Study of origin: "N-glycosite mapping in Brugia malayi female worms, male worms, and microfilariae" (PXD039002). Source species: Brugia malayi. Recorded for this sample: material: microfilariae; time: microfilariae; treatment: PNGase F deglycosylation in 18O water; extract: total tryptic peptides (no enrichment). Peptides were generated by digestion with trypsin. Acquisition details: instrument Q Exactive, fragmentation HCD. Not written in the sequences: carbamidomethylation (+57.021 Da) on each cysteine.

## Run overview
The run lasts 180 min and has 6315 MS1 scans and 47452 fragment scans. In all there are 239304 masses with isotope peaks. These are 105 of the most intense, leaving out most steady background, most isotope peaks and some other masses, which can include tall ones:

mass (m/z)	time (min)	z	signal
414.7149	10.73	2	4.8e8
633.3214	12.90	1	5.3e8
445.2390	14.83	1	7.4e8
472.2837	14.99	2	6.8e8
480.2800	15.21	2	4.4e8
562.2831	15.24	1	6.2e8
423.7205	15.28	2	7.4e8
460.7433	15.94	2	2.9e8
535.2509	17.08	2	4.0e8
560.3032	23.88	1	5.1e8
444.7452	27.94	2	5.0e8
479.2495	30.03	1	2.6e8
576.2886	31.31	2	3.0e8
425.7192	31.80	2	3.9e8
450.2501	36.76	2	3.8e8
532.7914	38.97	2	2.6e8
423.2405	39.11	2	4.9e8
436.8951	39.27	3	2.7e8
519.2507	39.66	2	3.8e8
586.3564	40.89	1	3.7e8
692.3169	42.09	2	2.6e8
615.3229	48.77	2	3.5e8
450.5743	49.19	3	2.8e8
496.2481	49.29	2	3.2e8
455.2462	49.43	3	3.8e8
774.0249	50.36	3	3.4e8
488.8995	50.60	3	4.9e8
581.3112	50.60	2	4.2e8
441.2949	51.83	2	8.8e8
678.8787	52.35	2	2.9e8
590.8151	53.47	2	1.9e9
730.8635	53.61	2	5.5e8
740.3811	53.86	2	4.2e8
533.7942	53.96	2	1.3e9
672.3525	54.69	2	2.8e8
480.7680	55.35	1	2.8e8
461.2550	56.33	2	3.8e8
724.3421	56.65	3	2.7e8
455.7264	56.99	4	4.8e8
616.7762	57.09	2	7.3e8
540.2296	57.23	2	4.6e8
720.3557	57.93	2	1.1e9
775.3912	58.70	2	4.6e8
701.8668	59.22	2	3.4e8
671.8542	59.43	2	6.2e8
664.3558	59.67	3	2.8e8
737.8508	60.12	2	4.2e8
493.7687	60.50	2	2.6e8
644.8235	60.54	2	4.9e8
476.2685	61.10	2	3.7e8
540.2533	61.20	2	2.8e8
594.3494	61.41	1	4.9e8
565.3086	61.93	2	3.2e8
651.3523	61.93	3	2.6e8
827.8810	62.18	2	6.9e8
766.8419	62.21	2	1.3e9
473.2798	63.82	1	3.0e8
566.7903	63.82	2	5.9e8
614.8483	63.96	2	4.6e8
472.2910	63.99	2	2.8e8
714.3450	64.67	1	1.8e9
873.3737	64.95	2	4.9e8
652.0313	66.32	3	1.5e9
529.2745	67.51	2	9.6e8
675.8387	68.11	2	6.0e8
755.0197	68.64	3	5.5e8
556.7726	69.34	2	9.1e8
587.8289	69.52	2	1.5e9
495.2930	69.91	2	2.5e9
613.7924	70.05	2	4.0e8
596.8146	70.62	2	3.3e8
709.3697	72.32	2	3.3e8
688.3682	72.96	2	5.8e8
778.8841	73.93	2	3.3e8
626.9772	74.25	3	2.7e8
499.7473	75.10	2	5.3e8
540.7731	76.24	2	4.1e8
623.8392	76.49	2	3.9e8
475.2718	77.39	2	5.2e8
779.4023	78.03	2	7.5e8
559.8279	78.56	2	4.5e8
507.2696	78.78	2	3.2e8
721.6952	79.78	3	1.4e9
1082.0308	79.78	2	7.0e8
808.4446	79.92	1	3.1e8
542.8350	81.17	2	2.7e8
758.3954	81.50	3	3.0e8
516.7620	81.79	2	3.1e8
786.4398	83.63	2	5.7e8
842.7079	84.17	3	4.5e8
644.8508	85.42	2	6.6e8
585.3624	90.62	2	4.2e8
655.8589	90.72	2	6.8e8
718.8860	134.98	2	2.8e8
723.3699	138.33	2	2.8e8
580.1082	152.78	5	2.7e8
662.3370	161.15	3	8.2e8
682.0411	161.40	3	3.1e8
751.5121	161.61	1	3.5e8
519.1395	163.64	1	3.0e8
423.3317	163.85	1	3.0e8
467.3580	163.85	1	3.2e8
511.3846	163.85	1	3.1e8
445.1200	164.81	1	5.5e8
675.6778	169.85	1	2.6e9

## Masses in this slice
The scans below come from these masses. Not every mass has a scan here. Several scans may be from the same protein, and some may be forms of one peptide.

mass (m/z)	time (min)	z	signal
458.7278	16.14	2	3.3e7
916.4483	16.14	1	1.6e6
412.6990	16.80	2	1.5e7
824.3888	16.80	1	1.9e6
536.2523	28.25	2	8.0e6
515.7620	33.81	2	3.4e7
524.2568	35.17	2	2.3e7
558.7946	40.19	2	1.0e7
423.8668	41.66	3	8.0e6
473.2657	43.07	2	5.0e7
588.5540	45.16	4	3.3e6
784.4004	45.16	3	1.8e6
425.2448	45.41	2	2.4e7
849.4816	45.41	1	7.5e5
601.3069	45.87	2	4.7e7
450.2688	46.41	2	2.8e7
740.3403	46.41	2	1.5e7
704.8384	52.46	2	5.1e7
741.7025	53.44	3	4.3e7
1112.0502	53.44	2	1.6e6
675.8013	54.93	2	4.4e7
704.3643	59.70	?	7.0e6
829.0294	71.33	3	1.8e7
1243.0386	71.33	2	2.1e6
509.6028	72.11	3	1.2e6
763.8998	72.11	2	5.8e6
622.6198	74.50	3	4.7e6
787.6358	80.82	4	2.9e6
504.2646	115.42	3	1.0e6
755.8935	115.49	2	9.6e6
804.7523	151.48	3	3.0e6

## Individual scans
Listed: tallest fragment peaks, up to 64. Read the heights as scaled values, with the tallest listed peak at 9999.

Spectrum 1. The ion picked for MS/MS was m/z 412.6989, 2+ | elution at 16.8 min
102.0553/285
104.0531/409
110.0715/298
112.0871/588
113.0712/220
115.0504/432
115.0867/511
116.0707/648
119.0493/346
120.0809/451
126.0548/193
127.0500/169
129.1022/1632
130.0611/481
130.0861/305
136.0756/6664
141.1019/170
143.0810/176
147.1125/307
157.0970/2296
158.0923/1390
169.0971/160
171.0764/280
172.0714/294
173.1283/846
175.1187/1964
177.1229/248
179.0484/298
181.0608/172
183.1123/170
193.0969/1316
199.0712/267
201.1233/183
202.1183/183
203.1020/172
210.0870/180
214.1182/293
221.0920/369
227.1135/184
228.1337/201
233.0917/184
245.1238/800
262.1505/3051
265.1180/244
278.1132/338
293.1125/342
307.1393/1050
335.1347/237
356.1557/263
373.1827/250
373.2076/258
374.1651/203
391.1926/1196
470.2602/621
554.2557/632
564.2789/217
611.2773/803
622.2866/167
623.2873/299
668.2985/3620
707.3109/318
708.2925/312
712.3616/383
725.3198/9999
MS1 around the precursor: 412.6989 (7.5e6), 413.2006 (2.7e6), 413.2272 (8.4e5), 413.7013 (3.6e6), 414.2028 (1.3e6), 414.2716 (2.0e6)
Peaks accounted for:
- y1 +R, 175.12
- y2 +S, 262.15
- y3 +E, 391.19
- y4 +Y, 554.26
- y5 +G, 611.28
- y6 +G, 668.30
- y7 +G, 725.32
- b2 +VG, 157.10
- b3 +G, 214.12
- y1-NH3, 158.09
- y2-NH3, 245.12
- y3-H2O, 373.18
- y3-NH3, 374.17
- y7-H2O, 707.31
- y7-NH3, 708.29
- a2, 129.10
- int(GG), 115.05
- int(GGG), 172.07
- int(GY-CO), 193.10
- int(GY), 221.09
- int(YE-CO), 265.12
- int(GGY), 278.11
- int(YE), 293.11
- int(GGGY), 335.13
- imm. E, 102.06
- imm. R-NH3, 112.09
- imm. Y, 136.08
Interpretation: VGGGYESR (0.99)
From: BMA-LMN-1, isoform c (Bma-lmn-1, A0A1I9G628)

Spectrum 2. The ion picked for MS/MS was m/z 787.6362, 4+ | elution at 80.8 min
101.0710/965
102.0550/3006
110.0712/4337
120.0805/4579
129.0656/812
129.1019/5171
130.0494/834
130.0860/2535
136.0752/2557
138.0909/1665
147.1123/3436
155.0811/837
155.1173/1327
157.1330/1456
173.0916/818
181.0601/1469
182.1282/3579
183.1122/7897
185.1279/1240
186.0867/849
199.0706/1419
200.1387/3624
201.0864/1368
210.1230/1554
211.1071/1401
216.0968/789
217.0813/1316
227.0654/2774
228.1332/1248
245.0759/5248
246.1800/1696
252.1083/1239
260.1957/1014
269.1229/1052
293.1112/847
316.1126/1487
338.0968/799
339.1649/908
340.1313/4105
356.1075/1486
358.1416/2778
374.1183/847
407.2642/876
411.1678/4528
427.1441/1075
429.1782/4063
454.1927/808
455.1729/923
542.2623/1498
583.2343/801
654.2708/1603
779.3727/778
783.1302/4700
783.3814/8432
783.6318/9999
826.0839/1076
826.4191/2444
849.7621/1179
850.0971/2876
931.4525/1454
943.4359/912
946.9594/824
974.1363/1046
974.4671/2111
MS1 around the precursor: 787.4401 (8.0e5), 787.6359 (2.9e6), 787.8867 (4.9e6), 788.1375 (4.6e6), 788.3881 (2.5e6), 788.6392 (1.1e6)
Peaks accounted for:
- y1 +K, 147.11
- y2 +L, 260.20
- y3 +F, 407.26
- y7, 943.44
- y15++, 946.96
- y21+++, 826.08
- y22+++ +A, 849.76
- y25+++ +EDE, 974.14
- b2 +QV, 228.13
- y1-H2O, 129.10
- y1-NH3, 130.09
- b2-H2O, 210.12
- b2-NH3, 211.11
- b3-H2O, 339.16
- b4-H2O, 454.19
- b4-NH3, 455.17
- b5-H2O, 583.23
- b6-H2O, 654.27
- a1, 101.07
- a2, 200.14
- precursor-H2O++++, 783.13
- precursor-NH3++++, 783.38
- int(DEA), 316.11
- int(EDE-H2O), 356.11
- int(EDE), 374.12
- imm. E, 102.06
- imm. H, 110.07
- imm. F, 120.08
- imm. Y, 136.08
- precursor-NH3++++ iso1, 783.63
- y21+++ iso1, 826.42
- y22+++ iso1, 850.10
- y25+++ iso1, 974.47
Interpretation: QVEDEALANTALHNQNQSLKEDYEFLK (0.90)
From: BMA-LMN-1, isoform c (Bma-lmn-1, A0A1I9G628)

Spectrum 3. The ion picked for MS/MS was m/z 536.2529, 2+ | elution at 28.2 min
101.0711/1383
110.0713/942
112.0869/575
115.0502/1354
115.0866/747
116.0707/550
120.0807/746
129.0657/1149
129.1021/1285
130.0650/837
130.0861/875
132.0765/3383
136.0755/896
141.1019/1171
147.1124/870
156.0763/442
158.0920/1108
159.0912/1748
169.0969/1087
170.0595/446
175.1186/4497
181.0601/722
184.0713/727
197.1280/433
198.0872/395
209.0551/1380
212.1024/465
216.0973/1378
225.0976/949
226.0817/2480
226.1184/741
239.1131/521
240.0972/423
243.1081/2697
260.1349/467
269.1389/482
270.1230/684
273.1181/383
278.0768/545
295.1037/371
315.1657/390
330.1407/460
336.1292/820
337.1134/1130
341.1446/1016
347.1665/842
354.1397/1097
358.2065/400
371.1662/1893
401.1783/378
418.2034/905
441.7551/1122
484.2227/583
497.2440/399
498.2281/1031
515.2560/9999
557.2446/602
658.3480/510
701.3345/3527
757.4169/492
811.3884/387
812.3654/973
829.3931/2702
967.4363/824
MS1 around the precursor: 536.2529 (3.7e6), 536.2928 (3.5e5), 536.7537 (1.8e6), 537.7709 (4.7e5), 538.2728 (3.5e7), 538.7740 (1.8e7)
Peaks accounted for:
- y1 +R, 175.12
- y3 +GD, 347.17
- y4 +A, 418.20
- y5 +P, 515.26
- y6 +W, 701.33
- y7 +Q, 829.39
- b2 +NQ, 243.11
- b3 +Q, 371.17
- b4 +W, 557.24
- y1-NH3, 158.09
- y2-NH3, 273.12
- y3-NH3, 330.14
- y4-NH3, 401.18
- y5-H2O, 497.24
- y5-NH3, 498.23
- y7-H2O, 811.39
- y7-NH3, 812.37
- b2-H2O, 225.10
- b2-NH3, 226.08
- b3-NH3, 354.14
- int(AG), 129.07
- int(PA-CO), 141.10
- int(PA), 169.10
- int(PAG), 226.12
- int(PAGD), 341.14
- imm. Q, 101.07
- imm. R-NH3, 112.09
- imm. W, 159.09
Interpretation: NQQWPAGDR (0.99)
From: BMA-LMN-1, isoform c (Bma-lmn-1, A0A1I9G628)

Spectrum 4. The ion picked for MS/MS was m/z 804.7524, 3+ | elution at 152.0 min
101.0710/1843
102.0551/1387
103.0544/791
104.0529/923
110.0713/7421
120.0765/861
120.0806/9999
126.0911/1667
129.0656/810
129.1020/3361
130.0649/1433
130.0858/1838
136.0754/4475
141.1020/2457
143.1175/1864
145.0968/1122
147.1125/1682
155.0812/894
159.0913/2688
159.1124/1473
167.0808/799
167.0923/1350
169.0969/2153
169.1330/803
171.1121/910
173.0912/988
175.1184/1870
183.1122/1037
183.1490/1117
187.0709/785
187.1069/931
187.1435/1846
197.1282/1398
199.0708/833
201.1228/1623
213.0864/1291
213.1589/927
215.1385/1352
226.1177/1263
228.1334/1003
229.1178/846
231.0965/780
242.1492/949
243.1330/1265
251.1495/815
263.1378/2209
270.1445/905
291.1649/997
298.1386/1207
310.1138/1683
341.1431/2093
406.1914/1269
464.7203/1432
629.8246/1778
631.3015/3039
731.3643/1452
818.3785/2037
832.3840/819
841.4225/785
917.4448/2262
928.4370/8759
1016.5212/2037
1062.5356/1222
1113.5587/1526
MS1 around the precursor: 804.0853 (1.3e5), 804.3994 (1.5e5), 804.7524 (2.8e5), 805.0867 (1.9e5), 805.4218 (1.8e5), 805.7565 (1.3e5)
Peaks accounted for:
- y1 +K, 147.11
- y3 +SG, 291.16
- y4 +D, 406.19
- y6 +PQ, 631.30
- y9 +PAE, 928.44
- y9++, 464.72
- b2 +TI, 215.14
- b7, 818.38
- b8 +V, 917.44
- b9 +V, 1016.52
- b11++ +LE, 629.82
- y1-H2O, 129.10
- y1-NH3, 130.09
- y2-NH3, 187.11
- b2-H2O, 197.13
- a2, 187.14
- int(PA-CO), 141.10
- int(PA), 169.10
- int(VL), 213.16
- int(PQ), 226.12
- int(LE), 243.13
- int(IH), 251.15
- int(PAE), 298.14
- int(PQD), 341.14
- imm. Q, 101.07
- imm. E, 102.06
- imm. H, 110.07
- imm. F, 120.08
Interpretation: TIHDFGFVVLELIPAEPQDSGK (0.90)
From: Prion-like-, putative (Bma-ketn-1, A0A4E9FQM8)

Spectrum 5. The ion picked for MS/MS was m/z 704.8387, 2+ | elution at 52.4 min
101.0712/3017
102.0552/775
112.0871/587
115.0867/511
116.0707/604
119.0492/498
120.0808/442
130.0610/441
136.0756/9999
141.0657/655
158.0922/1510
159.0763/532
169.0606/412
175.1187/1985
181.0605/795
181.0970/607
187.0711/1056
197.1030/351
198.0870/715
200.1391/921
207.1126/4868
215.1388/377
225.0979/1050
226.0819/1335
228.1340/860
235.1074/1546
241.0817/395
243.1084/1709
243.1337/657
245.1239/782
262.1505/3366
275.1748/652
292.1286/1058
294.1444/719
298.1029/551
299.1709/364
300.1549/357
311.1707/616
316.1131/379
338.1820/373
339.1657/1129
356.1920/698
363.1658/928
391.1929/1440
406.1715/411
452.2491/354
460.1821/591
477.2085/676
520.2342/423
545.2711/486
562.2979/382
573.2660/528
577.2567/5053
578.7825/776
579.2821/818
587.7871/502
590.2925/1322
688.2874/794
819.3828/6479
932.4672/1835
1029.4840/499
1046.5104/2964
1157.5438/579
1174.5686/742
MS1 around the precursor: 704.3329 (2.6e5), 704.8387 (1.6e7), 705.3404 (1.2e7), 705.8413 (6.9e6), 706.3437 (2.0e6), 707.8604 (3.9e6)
Peaks accounted for:
- y1 +R, 175.12
- y2 +S, 262.15
- y3 +E, 391.19
- y4 +E, 520.23
- y5 +G, 577.26
- y7 +LE, 819.38
- y8 +L, 932.47
- y9 +N, 1046.51
- y10 +Q, 1174.57
- y10++, 587.79
- b2 +AY, 235.11
- b3 +Q, 363.17
- b4 +N, 477.21
- b5 +L, 590.29
- y1-NH3, 158.09
- y2-NH3, 245.12
- y6-H2O, 688.29
- y9-NH3, 1029.48
- y10-NH3, 1157.54
- y10-H2O++, 578.78
- b4-NH3, 460.18
- b5-NH3, 573.27
- a2, 207.11
- a5, 562.30
- int(EG-CO), 159.08
- int(EG-H2O), 169.06
- int(EG), 187.07
- int(NL-CO), 200.14
- int(LE-CO), 215.14
- int(NL), 228.13
- int(QN), 243.11
- int(LE), 243.13
- int(YQ), 292.13
- int(EGE-H2O), 298.10
- int(LEG), 300.15
- int(EGE), 316.11
- int(QNL), 356.19
- int(YQN), 406.17
- imm. Q, 101.07
- imm. E, 102.06
- imm. R-NH3, 112.09
- imm. Y, 136.08
- y10-H2O++ iso1, 579.28
Interpretation: AYQNLLEGEESR (0.99)
From: BMA-LMN-1, isoform c (Bma-lmn-1, A0A1I9G628)

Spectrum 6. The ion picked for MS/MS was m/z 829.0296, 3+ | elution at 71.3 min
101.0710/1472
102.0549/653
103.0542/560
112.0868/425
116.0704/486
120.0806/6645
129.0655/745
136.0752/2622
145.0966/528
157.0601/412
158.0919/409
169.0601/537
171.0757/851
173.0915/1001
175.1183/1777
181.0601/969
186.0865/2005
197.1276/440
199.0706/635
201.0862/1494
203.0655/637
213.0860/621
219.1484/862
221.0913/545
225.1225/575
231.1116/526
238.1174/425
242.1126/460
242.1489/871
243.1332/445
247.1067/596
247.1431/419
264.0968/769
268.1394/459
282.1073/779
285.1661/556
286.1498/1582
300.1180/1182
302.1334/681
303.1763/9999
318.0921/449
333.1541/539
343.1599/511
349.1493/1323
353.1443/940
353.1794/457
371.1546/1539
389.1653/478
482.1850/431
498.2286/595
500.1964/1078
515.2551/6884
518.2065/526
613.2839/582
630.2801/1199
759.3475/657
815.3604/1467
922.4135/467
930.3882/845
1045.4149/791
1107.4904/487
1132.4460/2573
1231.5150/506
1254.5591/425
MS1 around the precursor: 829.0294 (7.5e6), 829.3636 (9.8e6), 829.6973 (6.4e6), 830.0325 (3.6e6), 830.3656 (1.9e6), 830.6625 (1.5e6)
Peaks accounted for:
- y1 +R, 175.12
- y2 +Q, 303.18
- y4 +PD, 515.26
- y5 +D, 630.28
- y7 +GQ, 815.36
- y8 +D, 930.39
- y9 +D, 1045.41
- y10 +S, 1132.45
- y11 +V, 1231.52
- b4, 389.17
- b5 +E, 518.21
- b7 +LQ, 759.35
- b8 +Y, 922.41
- b10 +GQ, 1107.49
- b11 +F, 1254.56
- y1-NH3, 158.09
- y2-H2O, 285.17
- y2-NH3, 286.15
- y4-NH3, 498.23
- b2-H2O, 199.07
- b3-H2O, 300.12
- b4-H2O, 371.15
- b5-H2O, 500.20
- b6-H2O, 613.28
- a1, 102.05
- int(TA-CO), 145.10
- int(TA), 173.09
- int(GQ), 186.09
- int(AE), 201.09
- int(SD), 203.07
- int(DP), 213.09
- int(FV-CO), 219.15
- int(YG), 221.09
- int(EL-H2O), 225.12
- int(LQ), 242.15
- int(EL), 243.13
- int(FV), 247.14
- int(TAE), 302.13
- int(SDD), 318.09
- int(GQF), 333.15
- int(QYG), 349.15
- imm. Q, 101.07
- imm. R-NH3, 112.09
- imm. F, 120.08
- imm. Y, 136.08
Interpretation: ESTAELQYGQFVSDDGQDPDQR (0.99)
From: BMA-LMN-1, isoform c (Bma-lmn-1, A0A1I9G628)

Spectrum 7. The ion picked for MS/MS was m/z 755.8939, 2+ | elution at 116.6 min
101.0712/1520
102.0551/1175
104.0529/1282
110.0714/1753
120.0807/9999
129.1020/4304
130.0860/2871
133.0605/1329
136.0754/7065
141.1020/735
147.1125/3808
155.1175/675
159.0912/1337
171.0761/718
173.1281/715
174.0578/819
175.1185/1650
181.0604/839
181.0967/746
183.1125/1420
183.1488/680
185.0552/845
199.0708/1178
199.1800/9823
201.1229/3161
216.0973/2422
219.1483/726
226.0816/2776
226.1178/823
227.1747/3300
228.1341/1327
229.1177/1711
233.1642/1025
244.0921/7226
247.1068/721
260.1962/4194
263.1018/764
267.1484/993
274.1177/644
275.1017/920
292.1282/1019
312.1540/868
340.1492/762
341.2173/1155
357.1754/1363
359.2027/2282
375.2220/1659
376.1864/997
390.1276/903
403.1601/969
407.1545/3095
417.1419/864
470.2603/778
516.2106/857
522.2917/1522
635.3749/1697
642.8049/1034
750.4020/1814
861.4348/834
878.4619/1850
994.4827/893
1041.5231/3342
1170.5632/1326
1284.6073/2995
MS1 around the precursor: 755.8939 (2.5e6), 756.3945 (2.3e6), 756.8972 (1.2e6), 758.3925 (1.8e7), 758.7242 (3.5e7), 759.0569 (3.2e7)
Peaks accounted for:
- y1 +K, 147.11
- y2 +L, 260.20
- y3 +D, 375.22
- y4 +F, 522.29
- y5 +L, 635.37
- y6 +D, 750.40
- y7 +Q, 878.46
- y8 +Y, 1041.52
- y9 +E, 1170.56
- y10 +N, 1284.61
- y10++, 642.80
- b2 +LL, 227.17
- b3 +N, 341.22
- b4 +E, 470.26
- y1-H2O, 129.10
- y1-NH3, 130.09
- y7-NH3, 861.43
- a2, 199.18
- int(DL-CO), 201.12
- int(NE-CO), 216.10
- int(NE-H2O), 226.08
- int(LN), 228.13
- int(DL), 229.12
- int(NE), 244.09
- int(FD), 263.10
- int(YQ), 292.13
- int(LNE), 357.18
- int(DLF), 376.19
- int(NEY), 407.15
- imm. Q, 101.07
- imm. E, 102.06
- imm. F, 120.08
- imm. Y, 136.08
Interpretation: LLNEYQDLFDLK (0.99)
From: BMA-LMN-1, isoform c (Bma-lmn-1, A0A1I9G628)

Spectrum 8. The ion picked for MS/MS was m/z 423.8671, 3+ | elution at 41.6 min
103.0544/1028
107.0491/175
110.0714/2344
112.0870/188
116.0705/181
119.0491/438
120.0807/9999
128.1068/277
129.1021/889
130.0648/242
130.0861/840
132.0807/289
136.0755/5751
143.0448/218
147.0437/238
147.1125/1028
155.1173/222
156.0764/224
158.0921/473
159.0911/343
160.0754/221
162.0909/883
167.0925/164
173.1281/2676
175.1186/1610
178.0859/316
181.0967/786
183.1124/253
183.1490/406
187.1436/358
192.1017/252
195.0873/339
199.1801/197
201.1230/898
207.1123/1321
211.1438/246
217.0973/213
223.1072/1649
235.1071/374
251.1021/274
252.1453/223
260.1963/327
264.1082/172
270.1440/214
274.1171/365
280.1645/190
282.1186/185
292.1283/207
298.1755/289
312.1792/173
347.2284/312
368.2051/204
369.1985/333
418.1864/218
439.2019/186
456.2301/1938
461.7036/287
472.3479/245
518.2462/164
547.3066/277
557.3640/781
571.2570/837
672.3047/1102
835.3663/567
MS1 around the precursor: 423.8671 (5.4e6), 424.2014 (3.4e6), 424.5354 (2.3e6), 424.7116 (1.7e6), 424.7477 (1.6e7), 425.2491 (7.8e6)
Peaks accounted for:
- y1 +R, 175.12
- y2 +H, 312.18
- y3 +G, 369.20
- y4 +S, 456.23
- y5 +D, 571.26
- y6 +T, 672.30
- y7 +Y, 835.37
- y7++, 418.19
- y8++ +S, 461.70
- y9++ +L, 518.25
- b2 +FS, 235.11
- y1-NH3, 158.09
- y4-NH3, 439.20
- b2-H2O, 217.10
- a2, 207.11
- int(GH-CO), 167.09
- int(SL-CO), 173.13
- int(SL-H2O), 183.11
- int(GH), 195.09
- int(SL), 201.12
- int(SY-CO), 223.11
- int(SY), 251.10
- int(SGH-H2O), 264.11
- int(SGH), 282.12
- imm. H, 110.07
- imm. R-NH3, 112.09
- imm. F, 120.08
- imm. Y, 136.08
Interpretation: FSLSYTDSGHR (0.99)
From: BMA-LMN-1, isoform c (Bma-lmn-1, A0A1I9G628)

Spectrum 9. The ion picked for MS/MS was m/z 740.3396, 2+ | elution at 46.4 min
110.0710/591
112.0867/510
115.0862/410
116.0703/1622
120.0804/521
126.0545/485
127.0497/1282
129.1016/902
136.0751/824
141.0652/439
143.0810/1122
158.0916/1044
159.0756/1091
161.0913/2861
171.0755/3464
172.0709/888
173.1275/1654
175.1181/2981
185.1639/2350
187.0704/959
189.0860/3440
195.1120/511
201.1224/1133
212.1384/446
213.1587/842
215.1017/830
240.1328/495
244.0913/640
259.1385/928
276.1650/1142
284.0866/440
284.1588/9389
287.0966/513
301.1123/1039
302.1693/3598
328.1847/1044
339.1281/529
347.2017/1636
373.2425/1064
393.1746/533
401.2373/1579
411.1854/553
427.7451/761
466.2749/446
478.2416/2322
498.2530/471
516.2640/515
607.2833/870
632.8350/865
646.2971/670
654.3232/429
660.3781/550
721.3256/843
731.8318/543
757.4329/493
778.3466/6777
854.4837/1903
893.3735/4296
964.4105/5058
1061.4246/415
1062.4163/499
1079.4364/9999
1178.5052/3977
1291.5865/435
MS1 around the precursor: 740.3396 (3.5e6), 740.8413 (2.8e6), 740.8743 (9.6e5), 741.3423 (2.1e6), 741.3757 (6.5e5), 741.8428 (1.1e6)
Peaks accounted for:
- y1 +R, 175.12
- y2 +T, 276.17
- y3 +A, 347.20
- y4 +M, 478.24
- y5 +E, 607.28
- y6 +N, 721.33
- y7 +G, 778.35
- y8 +D, 893.37
- y9 +A, 964.41
- y10 +D, 1079.44
- y11 +V, 1178.51
- y12 +L, 1291.59
- y12++, 646.30
- b2 +TS, 189.09
- b3 +L, 302.17
- b4 +V, 401.24
- b5 +D, 516.26
- y1-NH3, 158.09
- y2-NH3, 259.14
- y10-H2O, 1061.42
- y10-NH3, 1062.42
- b2-H2O, 171.08
- b3-H2O, 284.16
- b5-H2O, 498.25
- a2, 161.09
- a4, 373.24
- int(DA-CO), 159.08
- int(GN), 172.07
- int(SL-CO), 173.13
- int(LV-CO), 185.16
- int(DA), 187.07
- int(SL), 201.12
- int(LV), 213.16
- int(VD), 215.10
- int(NE), 244.09
- int(DGN), 287.10
- int(GNE), 301.11
- int(LVD), 328.18
- imm. R-NH3, 112.09
Interpretation: TSLVDADGNEMATR (0.99)
From: BMA-LMN-1, isoform c (Bma-lmn-1, A0A1I9G628)

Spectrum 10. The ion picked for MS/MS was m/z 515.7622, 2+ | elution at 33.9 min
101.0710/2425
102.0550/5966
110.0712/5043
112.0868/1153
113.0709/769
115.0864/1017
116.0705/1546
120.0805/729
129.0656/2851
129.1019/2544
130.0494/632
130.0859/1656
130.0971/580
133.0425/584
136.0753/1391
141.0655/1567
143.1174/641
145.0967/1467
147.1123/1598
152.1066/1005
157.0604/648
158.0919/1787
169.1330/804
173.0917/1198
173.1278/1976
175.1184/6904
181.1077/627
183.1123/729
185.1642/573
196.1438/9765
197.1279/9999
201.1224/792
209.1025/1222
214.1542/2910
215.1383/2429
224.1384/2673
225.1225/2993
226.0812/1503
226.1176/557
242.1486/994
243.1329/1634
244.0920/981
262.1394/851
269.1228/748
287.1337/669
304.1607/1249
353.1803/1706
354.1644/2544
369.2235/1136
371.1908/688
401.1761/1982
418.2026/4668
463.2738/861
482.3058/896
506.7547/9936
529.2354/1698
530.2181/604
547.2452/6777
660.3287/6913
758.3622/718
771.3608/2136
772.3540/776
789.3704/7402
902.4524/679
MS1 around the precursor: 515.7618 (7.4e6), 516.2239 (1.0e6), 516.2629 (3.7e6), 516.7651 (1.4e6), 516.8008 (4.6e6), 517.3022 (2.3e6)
Peaks accounted for:
- y1 +R, 175.12
- y2 +E, 304.16
- y3 +N, 418.20
- y4 +E, 547.25
- y5 +L, 660.33
- y6 +E, 789.37
- y7 +L, 902.45
- b2 +QL, 242.15
- b3 +E, 371.19
- y1-NH3, 158.09
- y2-NH3, 287.13
- y3-NH3, 401.18
- y4-H2O, 529.24
- y4-NH3, 530.22
- y6-H2O, 771.36
- b2-H2O, 224.14
- b2-NH3, 225.12
- b3-H2O, 353.18
- b3-NH3, 354.16
- a1, 101.07
- a2, 214.15
- precursor-H2O++, 506.75
- int(LE-CO), 215.14
- int(EN-H2O), 226.08
- int(LE), 243.13
- int(EN), 244.09
- imm. E, 102.06
- imm. R-NH3, 112.09
Interpretation: QLELENER (0.99)
From: BMA-LMN-1, isoform c (Bma-lmn-1, A0A1I9G628)

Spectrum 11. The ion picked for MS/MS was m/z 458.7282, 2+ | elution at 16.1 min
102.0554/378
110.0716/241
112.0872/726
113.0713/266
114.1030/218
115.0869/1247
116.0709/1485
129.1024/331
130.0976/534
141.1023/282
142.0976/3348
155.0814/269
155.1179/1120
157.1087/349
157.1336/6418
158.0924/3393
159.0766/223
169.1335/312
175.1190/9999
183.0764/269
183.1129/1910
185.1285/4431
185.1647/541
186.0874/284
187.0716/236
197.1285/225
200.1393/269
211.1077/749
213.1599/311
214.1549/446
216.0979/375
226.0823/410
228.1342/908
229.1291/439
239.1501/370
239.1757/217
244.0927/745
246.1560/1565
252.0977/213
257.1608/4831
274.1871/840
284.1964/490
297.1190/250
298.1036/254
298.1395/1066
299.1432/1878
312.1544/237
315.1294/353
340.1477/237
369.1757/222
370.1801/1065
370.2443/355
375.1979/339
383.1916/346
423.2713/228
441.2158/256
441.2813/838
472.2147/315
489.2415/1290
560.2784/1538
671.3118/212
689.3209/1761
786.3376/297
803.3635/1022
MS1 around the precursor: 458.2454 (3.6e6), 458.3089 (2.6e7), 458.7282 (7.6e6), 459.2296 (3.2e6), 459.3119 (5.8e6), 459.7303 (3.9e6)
Peaks accounted for:
- y1 +R, 175.12
- y2 +A, 246.16
- y3 +E, 375.20
- y4 +N, 489.24
- y5 +A, 560.28
- y6 +E, 689.32
- y7 +N, 803.36
- b2 +LN, 228.13
- y1-H2O, 157.11
- y1-NH3, 158.09
- y2-NH3, 229.13
- y4-NH3, 472.21
- y7-NH3, 786.34
- b2-NH3, 211.11
- b3-NH3, 340.15
- a2, 200.14
- int(NEA-H2O), 297.12
- int(NEA), 315.13
- imm. E, 102.06
- imm. R-NH3, 112.09
Interpretation: LNEANEAR (0.99)
From: BMA-LMN-1, isoform c (Bma-lmn-1, A0A1I9G628)

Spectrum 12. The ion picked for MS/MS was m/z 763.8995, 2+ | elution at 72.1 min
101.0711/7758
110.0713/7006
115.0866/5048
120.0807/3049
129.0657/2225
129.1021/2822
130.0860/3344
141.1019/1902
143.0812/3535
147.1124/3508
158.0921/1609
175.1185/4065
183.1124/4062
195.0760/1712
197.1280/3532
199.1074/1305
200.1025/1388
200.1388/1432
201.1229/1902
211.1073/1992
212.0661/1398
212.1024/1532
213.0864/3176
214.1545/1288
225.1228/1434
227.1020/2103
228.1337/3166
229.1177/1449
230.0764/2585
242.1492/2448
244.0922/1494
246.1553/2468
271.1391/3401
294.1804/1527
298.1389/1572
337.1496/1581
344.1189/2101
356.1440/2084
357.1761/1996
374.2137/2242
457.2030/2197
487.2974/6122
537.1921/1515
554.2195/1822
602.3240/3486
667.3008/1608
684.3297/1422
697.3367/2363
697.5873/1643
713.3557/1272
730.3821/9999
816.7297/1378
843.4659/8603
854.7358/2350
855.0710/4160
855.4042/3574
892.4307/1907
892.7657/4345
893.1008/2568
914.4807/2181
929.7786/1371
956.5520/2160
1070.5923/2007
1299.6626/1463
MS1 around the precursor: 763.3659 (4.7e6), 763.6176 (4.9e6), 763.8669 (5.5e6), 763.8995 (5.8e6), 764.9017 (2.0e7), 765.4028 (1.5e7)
Peaks accounted for:
- y1 +R, 175.12
- y2 +A, 246.16
- y3 +Q, 374.21
- y4 +L, 487.30
- y5 +D, 602.32
- y6 +Q, 730.38
- y7 +I, 843.47
- y8 +L, 956.55
- y9 +N, 1070.59
- y11 +ND, 1299.66
- b2 +LN, 228.13
- b4 +ND, 457.20
- b6 +NL, 684.33
- y1-NH3, 158.09
- y6-NH3, 713.36
- b2-NH3, 211.11
- b5-NH3, 554.22
- b6-NH3, 667.30
- a2, 200.14
- int(NND), 344.12
- int(IQD), 357.18
- imm. Q, 101.07
Interpretation: LNNDNLIQDLQAR (0.99)
From: BMA-LMN-1, isoform c (Bma-lmn-1, A0A1I9G628)

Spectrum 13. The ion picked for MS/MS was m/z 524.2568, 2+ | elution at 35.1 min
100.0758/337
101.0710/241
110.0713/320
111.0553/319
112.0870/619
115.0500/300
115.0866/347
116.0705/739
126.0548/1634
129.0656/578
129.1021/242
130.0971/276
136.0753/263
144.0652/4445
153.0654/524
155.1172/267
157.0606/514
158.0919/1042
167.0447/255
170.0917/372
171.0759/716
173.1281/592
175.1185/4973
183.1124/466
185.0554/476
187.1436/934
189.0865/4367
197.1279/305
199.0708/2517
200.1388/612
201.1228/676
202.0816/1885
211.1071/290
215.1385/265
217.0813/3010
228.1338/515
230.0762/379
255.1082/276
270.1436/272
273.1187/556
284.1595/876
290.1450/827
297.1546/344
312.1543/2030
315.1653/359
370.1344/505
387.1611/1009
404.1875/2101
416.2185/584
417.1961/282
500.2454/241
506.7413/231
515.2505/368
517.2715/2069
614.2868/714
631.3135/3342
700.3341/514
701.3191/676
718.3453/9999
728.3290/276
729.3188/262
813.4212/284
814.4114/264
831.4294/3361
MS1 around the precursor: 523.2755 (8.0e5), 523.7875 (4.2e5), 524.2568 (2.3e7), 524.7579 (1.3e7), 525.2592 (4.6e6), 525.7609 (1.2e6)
Peaks accounted for:
- y1 +R, 175.12
- y2 +D, 290.15
- y3 +N, 404.19
- y4 +L, 517.27
- y5 +N, 631.31
- y6 +S, 718.35
- y7 +L, 831.43
- y7++, 416.22
- b2 +DT, 217.08
- b4 +LS, 417.20
- y1-NH3, 158.09
- y2-NH3, 273.12
- y3-NH3, 387.16
- y4-NH3, 500.25
- y5-NH3, 614.29
- y6-H2O, 700.33
- y6-NH3, 701.32
- y7-H2O, 813.42
- b2-H2O, 199.07
- b3-H2O, 312.15
- a2, 189.09
- precursor-H2O++, 515.25
- int(LS-CO), 173.13
- int(LS-H2O), 183.11
- int(TL-CO), 187.14
- int(TL-H2O), 197.13
- int(NL-CO), 200.14
- int(LS), 201.12
- int(SN), 202.08
- int(TL), 215.14
- int(NL), 228.13
- int(ND), 230.08
- int(LSN-H2O), 297.15
- int(LSN), 315.17
- imm. R-NH3, 112.09
Interpretation: DTLSNLNDR (0.99)
From: BMA-LMN-1, isoform c (Bma-lmn-1, A0A1I9G628)

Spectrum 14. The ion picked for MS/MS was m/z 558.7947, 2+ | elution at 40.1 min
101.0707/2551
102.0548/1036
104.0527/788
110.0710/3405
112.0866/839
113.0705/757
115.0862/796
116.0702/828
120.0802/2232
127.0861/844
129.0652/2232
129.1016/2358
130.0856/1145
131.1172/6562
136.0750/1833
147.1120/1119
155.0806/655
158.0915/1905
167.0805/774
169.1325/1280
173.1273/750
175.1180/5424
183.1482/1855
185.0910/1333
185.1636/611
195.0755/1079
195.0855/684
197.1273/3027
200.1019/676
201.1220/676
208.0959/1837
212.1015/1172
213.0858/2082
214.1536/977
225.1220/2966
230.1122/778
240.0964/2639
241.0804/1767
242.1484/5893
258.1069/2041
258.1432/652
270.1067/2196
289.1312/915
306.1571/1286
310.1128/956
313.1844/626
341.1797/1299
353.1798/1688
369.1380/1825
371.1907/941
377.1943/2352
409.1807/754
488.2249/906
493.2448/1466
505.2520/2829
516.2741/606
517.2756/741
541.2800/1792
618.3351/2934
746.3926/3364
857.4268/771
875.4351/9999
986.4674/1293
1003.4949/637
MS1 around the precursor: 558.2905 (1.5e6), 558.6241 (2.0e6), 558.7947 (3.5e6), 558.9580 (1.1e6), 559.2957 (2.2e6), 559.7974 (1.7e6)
Peaks accounted for:
- y1 +R, 175.12
- y2 +M, 306.16
- y3 +A, 377.19
- y4 +Q, 505.25
- y5 +L, 618.34
- y6 +Q, 746.39
- y7 +E, 875.44
- y8 +Q, 1003.49
- b2 +LQ, 242.15
- b3 +E, 371.19
- y1-NH3, 158.09
- y2-NH3, 289.13
- y4-NH3, 488.22
- y7-H2O, 857.43
- y8-NH3, 986.47
- y8-H2O++, 493.24
- b2-NH3, 225.12
- b3-H2O, 353.18
- a2, 214.15
- int(QA), 200.10
- int(QE-CO), 230.11
- int(QE-H2O), 240.10
- int(QE), 258.11
- int(LQA), 313.18
- imm. Q, 101.07
- imm. E, 102.05
- imm. M, 104.05
- imm. R-NH3, 112.09
Interpretation: LQEQLQAMR (0.99)
From: BMA-LMN-1, isoform c (Bma-lmn-1, A0A1I9G628)

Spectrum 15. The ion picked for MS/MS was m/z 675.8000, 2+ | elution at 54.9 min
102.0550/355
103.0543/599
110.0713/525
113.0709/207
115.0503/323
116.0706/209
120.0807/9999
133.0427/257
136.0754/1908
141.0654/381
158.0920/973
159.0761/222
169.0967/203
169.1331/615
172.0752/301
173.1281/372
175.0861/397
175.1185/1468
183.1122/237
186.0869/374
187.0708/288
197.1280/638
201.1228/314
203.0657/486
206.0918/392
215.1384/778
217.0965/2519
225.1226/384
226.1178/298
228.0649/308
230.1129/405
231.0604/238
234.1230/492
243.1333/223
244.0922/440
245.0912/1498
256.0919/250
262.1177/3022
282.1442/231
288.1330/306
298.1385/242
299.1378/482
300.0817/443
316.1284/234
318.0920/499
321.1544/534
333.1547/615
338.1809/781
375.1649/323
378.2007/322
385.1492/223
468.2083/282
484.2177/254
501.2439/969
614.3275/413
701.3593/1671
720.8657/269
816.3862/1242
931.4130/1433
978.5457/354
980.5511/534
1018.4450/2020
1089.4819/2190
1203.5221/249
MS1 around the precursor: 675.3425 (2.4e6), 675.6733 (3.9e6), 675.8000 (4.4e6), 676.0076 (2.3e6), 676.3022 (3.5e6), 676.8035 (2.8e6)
Peaks accounted for:
- y1 +R, 175.12
- y2 +Y, 338.18
- y3 +Y, 501.24
- y4 +L, 614.33
- y5 +S, 701.36
- y6 +D, 816.39
- y7 +D, 931.41
- y8 +S, 1018.45
- y9 +A, 1089.48
- y10 +N, 1203.52
- b2 +FN, 262.12
- b3 +A, 333.15
- y1-NH3, 158.09
- y2-NH3, 321.15
- y3-NH3, 484.22
- b2-NH3, 245.09
- b3-NH3, 316.13
- a2, 234.12
- int(AS-H2O), 141.07
- int(AS), 159.08
- int(SL-CO), 173.13
- int(SL-H2O), 183.11
- int(NA), 186.09
- int(SL), 201.12
- int(SD), 203.07
- int(DD), 231.06
- int(SDD-H2O), 300.08
- int(SDD), 318.09
- imm. F, 120.08
- imm. Y, 136.08
Interpretation: FNASDDSLYYR (0.99)
From: BMA-LMN-1, isoform c (Bma-lmn-1, A0A1I9G628)

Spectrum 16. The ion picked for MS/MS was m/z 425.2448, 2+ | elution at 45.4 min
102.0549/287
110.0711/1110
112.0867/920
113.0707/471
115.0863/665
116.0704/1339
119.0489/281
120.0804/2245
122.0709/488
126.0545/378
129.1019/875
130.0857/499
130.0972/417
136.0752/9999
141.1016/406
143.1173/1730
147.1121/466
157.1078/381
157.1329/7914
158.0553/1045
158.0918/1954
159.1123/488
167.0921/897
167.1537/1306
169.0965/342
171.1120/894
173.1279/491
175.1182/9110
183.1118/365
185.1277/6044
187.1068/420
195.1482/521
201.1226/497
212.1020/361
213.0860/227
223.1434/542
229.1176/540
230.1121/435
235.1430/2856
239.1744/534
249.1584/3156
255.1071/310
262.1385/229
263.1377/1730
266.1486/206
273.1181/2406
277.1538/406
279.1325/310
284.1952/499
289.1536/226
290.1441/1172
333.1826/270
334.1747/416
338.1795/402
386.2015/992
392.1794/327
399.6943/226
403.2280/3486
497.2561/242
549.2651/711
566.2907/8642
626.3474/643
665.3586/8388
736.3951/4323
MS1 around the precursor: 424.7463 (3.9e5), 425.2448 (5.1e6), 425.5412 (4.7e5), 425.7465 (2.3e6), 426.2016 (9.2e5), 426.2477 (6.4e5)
Peaks accounted for:
- y1 +R, 175.12
- y2 +D, 290.14
- y3 +I, 403.23
- y4 +Y, 566.29
- y5 +V, 665.36
- y5++, 333.18
- y6 +A, 736.40
- b2 +LA, 185.13
- b3 +V, 284.20
- y1-H2O, 157.11
- y1-NH3, 158.09
- y2-NH3, 273.12
- y3-NH3, 386.20
- y4-NH3, 549.27
- a2, 157.13
- int(AV-CO), 143.12
- int(AV), 171.11
- int(ID-CO), 201.12
- int(ID), 229.12
- int(VY-CO), 235.14
- int(YI-CO), 249.16
- int(VY), 263.14
- int(YI), 277.15
- int(AVY), 334.17
- int(YID), 392.18
- imm. R-NH3, 112.09
- imm. Y, 136.08
Interpretation: LAVYIDR (0.99)
From: BMA-LMN-1, isoform c (Bma-lmn-1, A0A1I9G628)

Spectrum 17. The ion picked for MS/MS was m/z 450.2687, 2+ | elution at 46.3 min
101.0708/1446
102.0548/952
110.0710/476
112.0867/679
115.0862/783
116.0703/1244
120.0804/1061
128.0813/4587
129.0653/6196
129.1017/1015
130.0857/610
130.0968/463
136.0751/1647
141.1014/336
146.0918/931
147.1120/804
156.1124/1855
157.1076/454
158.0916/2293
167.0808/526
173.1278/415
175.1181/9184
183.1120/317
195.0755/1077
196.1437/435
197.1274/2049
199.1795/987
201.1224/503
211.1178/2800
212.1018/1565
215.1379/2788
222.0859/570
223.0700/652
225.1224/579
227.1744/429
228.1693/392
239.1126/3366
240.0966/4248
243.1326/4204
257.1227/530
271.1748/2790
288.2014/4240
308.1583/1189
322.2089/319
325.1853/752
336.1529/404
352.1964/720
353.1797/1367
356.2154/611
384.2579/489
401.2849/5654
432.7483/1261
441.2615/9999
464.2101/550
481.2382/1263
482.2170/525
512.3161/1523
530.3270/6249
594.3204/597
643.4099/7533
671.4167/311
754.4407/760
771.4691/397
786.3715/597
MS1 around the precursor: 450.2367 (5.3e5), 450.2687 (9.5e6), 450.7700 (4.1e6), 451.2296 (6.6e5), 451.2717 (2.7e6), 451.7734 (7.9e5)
Peaks accounted for:
- y1 +R, 175.12
- y2 +L, 288.20
- y3 +I, 401.28
- y4 +E, 530.33
- y5 +L, 643.41
- y5++, 322.21
- y6 +Q, 771.47
- b2 +QQ, 257.12
- y1-H2O, 157.11
- y1-NH3, 158.09
- y2-NH3, 271.17
- y3-NH3, 384.26
- y4-H2O, 512.32
- y6-NH3, 754.44
- b2-H2O, 239.11
- b2-NH3, 240.10
- b3-H2O, 352.20
- b3-NH3, 353.18
- b4-H2O, 481.24
- b4-NH3, 482.22
- b5-H2O, 594.32
- a1, 101.07
- precursor-H2O++, 441.26
- int(IL-CO), 199.18
- int(LE-CO), 215.14
- int(LE-H2O), 225.12
- int(IL), 227.17
- int(LE), 243.13
- int(LEI), 356.22
- imm. E, 102.05
- imm. R-NH3, 112.09
Interpretation: QQLEILR (0.99)
From: BMA-LMN-1, isoform c (Bma-lmn-1, A0A1I9G628)

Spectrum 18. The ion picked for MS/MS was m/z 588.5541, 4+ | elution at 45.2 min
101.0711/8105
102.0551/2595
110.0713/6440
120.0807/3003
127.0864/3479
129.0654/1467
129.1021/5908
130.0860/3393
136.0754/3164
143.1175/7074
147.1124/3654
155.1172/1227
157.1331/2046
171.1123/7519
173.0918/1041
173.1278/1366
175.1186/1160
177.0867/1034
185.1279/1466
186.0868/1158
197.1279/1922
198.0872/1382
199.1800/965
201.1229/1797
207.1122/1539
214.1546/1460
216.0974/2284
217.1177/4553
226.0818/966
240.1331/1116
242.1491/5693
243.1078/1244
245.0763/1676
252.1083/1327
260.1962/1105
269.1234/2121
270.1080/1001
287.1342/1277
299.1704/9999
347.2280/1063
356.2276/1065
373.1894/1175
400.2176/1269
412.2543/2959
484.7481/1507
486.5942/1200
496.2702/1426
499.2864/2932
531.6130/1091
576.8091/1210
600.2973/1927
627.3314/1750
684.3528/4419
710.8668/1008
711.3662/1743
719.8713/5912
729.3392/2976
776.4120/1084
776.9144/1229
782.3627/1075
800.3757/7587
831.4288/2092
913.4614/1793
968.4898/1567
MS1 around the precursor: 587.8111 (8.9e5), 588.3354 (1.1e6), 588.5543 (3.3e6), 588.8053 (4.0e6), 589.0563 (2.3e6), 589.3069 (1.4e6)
Peaks accounted for:
- y1 +K, 147.11
- y2 +L, 260.20
- y3 +S, 347.23
- y7, 831.43
- y8 +H, 968.49
- y8++, 484.75
- y10++ +AL, 576.81
- y11++ +T, 627.33
- y12++ +N, 684.35
- y13++ +A, 719.87
- y14++ +L, 776.41
- b3 +KQV, 356.23
- b5 +ED, 600.30
- b6 +E, 729.34
- b7 +A, 800.38
- b8 +L, 913.46
- y1-H2O, 129.10
- y1-NH3, 130.09
- y13-H2O++, 710.87
- b2-NH3, 240.13
- b2-H2O++, 120.08
- b7-H2O, 782.36
- int(ANT-H2O), 269.12
- int(ANT), 287.13
- int(LAN), 299.17
- int(LANT), 400.22
- imm. Q, 101.07
- imm. E, 102.06
- imm. H, 110.07
- y13-H2O++ iso1, 711.37
- y14++ iso1, 776.91
Interpretation: KQVEDEALANTALHNQNQSLK (0.99)
From: BMA-LMN-1, isoform c (Bma-lmn-1, A0A1I9G628)

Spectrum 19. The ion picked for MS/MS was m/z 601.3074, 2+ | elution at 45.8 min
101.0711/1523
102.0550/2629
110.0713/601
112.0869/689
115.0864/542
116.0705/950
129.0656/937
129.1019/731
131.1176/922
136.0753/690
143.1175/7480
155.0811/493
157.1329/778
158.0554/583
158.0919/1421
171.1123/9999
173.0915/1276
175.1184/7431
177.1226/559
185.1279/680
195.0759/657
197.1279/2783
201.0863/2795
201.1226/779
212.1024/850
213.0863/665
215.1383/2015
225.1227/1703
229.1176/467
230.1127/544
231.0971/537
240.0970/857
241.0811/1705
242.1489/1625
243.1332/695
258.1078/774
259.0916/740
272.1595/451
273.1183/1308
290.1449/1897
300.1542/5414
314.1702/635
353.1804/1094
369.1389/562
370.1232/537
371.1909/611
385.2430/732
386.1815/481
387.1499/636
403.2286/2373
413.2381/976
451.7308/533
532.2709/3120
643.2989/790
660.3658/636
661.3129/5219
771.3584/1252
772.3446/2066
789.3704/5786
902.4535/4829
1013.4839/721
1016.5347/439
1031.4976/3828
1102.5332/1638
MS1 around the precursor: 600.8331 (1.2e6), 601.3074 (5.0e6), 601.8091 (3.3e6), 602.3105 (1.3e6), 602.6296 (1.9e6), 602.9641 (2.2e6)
Peaks accounted for:
- y1 +R, 175.12
- y2 +D, 290.14
- y3 +I, 403.23
- y4 +E, 532.27
- y5 +E, 661.31
- y6 +Q, 789.37
- y7 +L, 902.45
- y7++, 451.73
- y8 +E, 1031.50
- y9 +A, 1102.53
- b2 +VA, 171.11
- b3 +E, 300.15
- b4 +L, 413.24
- y1-NH3, 158.09
- y2-NH3, 273.12
- y5-H2O, 643.30
- y6-H2O, 771.36
- y6-NH3, 772.34
- y6-H2O++, 386.18
- y8-H2O, 1013.48
- a2, 143.12
- a3, 272.16
- a4, 385.24
- int(AE-CO), 173.09
- int(AE), 201.09
- int(ID-CO), 201.12
- int(EL-CO), 215.14
- int(EL-H2O), 225.12
- int(ID), 229.12
- int(QE-CO), 230.11
- int(EE-CO), 231.10
- int(QE-H2O), 240.10
- int(EE-H2O), 241.08
- int(LQ), 242.15
- int(EL), 243.13
- int(QE), 258.11
- int(EE), 259.09
- int(AEL), 314.17
- int(ELQ-H2O), 353.18
- int(QEE-H2O), 369.14
- int(ELQ), 371.19
- int(QEE), 387.15
- imm. Q, 101.07
- imm. E, 102.06
- imm. R-NH3, 112.09
Interpretation: VAELQEEIDR (0.99)
From: BMA-LMN-1, isoform c (Bma-lmn-1, A0A1I9G628)

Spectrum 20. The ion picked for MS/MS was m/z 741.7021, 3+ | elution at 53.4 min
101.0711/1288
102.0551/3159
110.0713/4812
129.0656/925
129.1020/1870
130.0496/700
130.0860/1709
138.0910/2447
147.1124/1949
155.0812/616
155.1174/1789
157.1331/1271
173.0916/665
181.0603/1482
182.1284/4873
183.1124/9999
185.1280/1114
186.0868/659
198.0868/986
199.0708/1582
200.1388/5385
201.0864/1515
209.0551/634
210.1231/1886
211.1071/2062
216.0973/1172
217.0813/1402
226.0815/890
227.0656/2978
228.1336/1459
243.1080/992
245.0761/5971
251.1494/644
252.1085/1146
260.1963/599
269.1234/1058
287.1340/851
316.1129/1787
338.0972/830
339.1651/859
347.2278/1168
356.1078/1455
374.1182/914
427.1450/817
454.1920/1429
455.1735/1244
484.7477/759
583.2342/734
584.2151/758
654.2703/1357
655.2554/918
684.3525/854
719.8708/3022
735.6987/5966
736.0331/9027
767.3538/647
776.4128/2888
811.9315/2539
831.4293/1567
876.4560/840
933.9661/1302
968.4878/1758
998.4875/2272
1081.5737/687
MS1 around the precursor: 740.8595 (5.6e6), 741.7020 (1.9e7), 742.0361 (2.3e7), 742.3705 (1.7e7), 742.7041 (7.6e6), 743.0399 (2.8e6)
Relative to scan 18, this peptide measures about 128.10 Da lighter. Recurring here: that scan's y2, y3, y7, y8, y8++, y12++, y13++ and y14++.
Peaks accounted for:
- y1 +K, 147.11
- y2 +L, 260.20
- y3 +S, 347.23
- y7, 831.43
- y8 +H, 968.49
- y8++, 484.75
- y9 +L, 1081.57
- y12++ +NTA, 684.35
- y13++ +A, 719.87
- y14++ +L, 776.41
- y15++ +A, 811.93
- y16++ +E, 876.46
- y17++ +D, 933.97
- y18++ +E, 998.49
- b2 +QV, 228.13
- y1-H2O, 129.10
- y1-NH3, 130.09
- b2-H2O, 210.12
- b2-NH3, 211.11
- b3-H2O, 339.17
- b4-H2O, 454.19
- b4-NH3, 455.17
- b5-H2O, 583.23
- b5-NH3, 584.22
- b6-H2O, 654.27
- b6-NH3, 655.26
- b7-H2O, 767.35
- a1, 101.07
- a2, 200.14
- precursor-H2O+++, 735.70
- precursor-NH3+++, 736.03
- int(TA-H2O), 155.08
- int(AL-CO), 157.13
- int(TA), 173.09
- int(AL), 185.13
- int(AN), 186.09
- int(NT-H2O), 198.09
- int(EA), 201.09
- int(NT), 216.10
- int(ED-CO), 217.08
- int(ED-H2O), 227.07
- int(NQ), 243.11
- int(ED), 245.08
- int(LH), 251.15
- int(HN), 252.11
- int(ANT-H2O), 269.12
- int(ANT), 287.13
- int(DEA), 316.11
- int(EDE-H2O), 356.11
- int(EDE), 374.12
- imm. E, 102.06
- imm. H, 110.07
Interpretation: QVEDEALANTALHNQNQSLK (0.99)
From: BMA-LMN-1, isoform c (Bma-lmn-1, A0A1I9G628)

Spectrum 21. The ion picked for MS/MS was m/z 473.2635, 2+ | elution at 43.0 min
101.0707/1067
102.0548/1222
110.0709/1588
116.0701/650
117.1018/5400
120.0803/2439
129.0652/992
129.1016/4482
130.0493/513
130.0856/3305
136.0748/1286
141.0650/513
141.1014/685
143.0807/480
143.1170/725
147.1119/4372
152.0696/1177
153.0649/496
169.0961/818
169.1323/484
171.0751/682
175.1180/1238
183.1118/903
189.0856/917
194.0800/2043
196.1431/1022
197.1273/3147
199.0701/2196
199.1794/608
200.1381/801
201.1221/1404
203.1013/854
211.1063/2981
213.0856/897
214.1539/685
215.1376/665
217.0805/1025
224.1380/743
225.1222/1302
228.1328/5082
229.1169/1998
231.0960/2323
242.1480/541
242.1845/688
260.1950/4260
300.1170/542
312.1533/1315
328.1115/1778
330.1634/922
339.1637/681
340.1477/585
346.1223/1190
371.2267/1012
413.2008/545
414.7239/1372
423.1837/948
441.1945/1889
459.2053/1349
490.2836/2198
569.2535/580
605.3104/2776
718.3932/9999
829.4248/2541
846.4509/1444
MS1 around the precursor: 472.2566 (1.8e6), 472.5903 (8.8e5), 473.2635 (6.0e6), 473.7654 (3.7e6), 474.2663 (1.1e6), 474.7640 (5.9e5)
Peaks accounted for:
- y1 +K, 147.11
- y2 +L, 260.20
- y4 +TE, 490.28
- y5 +D, 605.31
- y6 +L, 718.39
- y7 +Q, 846.45
- b2 +VQ, 228.13
- y1-H2O, 129.10
- y1-NH3, 130.09
- y2-H2O, 242.18
- y3-H2O, 371.23
- y7-NH3, 829.42
- y7-H2O++, 414.72
- b2-NH3, 211.11
- a2, 200.14
- int(LDT-H2O), 312.15
- int(DTE-H2O), 328.11
- int(LDT), 330.16
- int(DTE), 346.12
- int(LDTE), 459.21
- imm. Q, 101.07
- imm. E, 102.05
Interpretation: VQLDTELK (0.90)
From: BMA-LMN-1, isoform c (Bma-lmn-1, A0A1I9G628)

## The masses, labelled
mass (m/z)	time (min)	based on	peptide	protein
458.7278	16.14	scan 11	LNEANEAR	Bma-lmn-1
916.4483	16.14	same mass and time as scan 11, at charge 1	LNEANEAR	Bma-lmn-1
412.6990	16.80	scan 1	VGGGYESR	Bma-lmn-1
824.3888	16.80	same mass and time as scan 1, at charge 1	VGGGYESR	Bma-lmn-1
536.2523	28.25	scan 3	NQQWPAGDR	Bma-lmn-1
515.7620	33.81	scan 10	QLELENER	Bma-lmn-1
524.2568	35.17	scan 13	DTLSNLNDR	Bma-lmn-1
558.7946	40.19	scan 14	LQEQLQAMR	Bma-lmn-1
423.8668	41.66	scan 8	FSLSYTDSGHR	Bma-lmn-1
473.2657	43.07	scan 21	VQLDTELK	Bma-lmn-1
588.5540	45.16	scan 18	KQVEDEALANTALHNQNQSLK	Bma-lmn-1
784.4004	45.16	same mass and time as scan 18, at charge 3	KQVEDEALANTALHNQNQSLK	Bma-lmn-1
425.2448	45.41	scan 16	LAVYIDR	Bma-lmn-1
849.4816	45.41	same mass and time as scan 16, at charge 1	LAVYIDR	Bma-lmn-1
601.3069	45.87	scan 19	VAELQEEIDR	Bma-lmn-1
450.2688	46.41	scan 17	QQLEILR	Bma-lmn-1
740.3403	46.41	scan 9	TSLVDADGNEMATR	Bma-lmn-1
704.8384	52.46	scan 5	AYQNLLEGEESR	Bma-lmn-1
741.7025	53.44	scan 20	QVEDEALANTALHNQNQSLK	Bma-lmn-1
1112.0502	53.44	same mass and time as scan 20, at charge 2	QVEDEALANTALHNQNQSLK	Bma-lmn-1
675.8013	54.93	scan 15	FNASDDSLYYR	Bma-lmn-1
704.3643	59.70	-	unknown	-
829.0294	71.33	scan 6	ESTAELQYGQFVSDDGQDPDQR	Bma-lmn-1
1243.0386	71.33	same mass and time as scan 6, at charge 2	ESTAELQYGQFVSDDGQDPDQR	Bma-lmn-1
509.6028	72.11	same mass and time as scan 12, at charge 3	LNNDNLIQDLQAR	Bma-lmn-1
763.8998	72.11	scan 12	LNNDNLIQDLQAR	Bma-lmn-1
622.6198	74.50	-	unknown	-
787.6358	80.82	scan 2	QVEDEALANTALHNQNQSLKEDYEFLK	Bma-lmn-1
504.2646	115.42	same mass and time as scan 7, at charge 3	LLNEYQDLFDLK	Bma-lmn-1
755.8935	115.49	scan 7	LLNEYQDLFDLK	Bma-lmn-1
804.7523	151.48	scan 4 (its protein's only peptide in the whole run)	TIHDFGFVVLELIPAEPQDSGK	Bma-ketn-1 (rests on one peptide)

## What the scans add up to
- Scans 1, 2, 3, 5, 6, 7, 8, 9, 10, 11, 12, 13, 14, 15, 16, 17, 18, 19, 20 and 21: 20 peptides of BMA-LMN-1, isoform c (Bma-lmn-1, A0A1I9G628). These scans cover residues 58-73, 76-83, 160-172, 199-233, 266-274, 296-303, 326-333, 366-407, 429-439, 447-457, 548-556 and 559-594 of its 598 residues.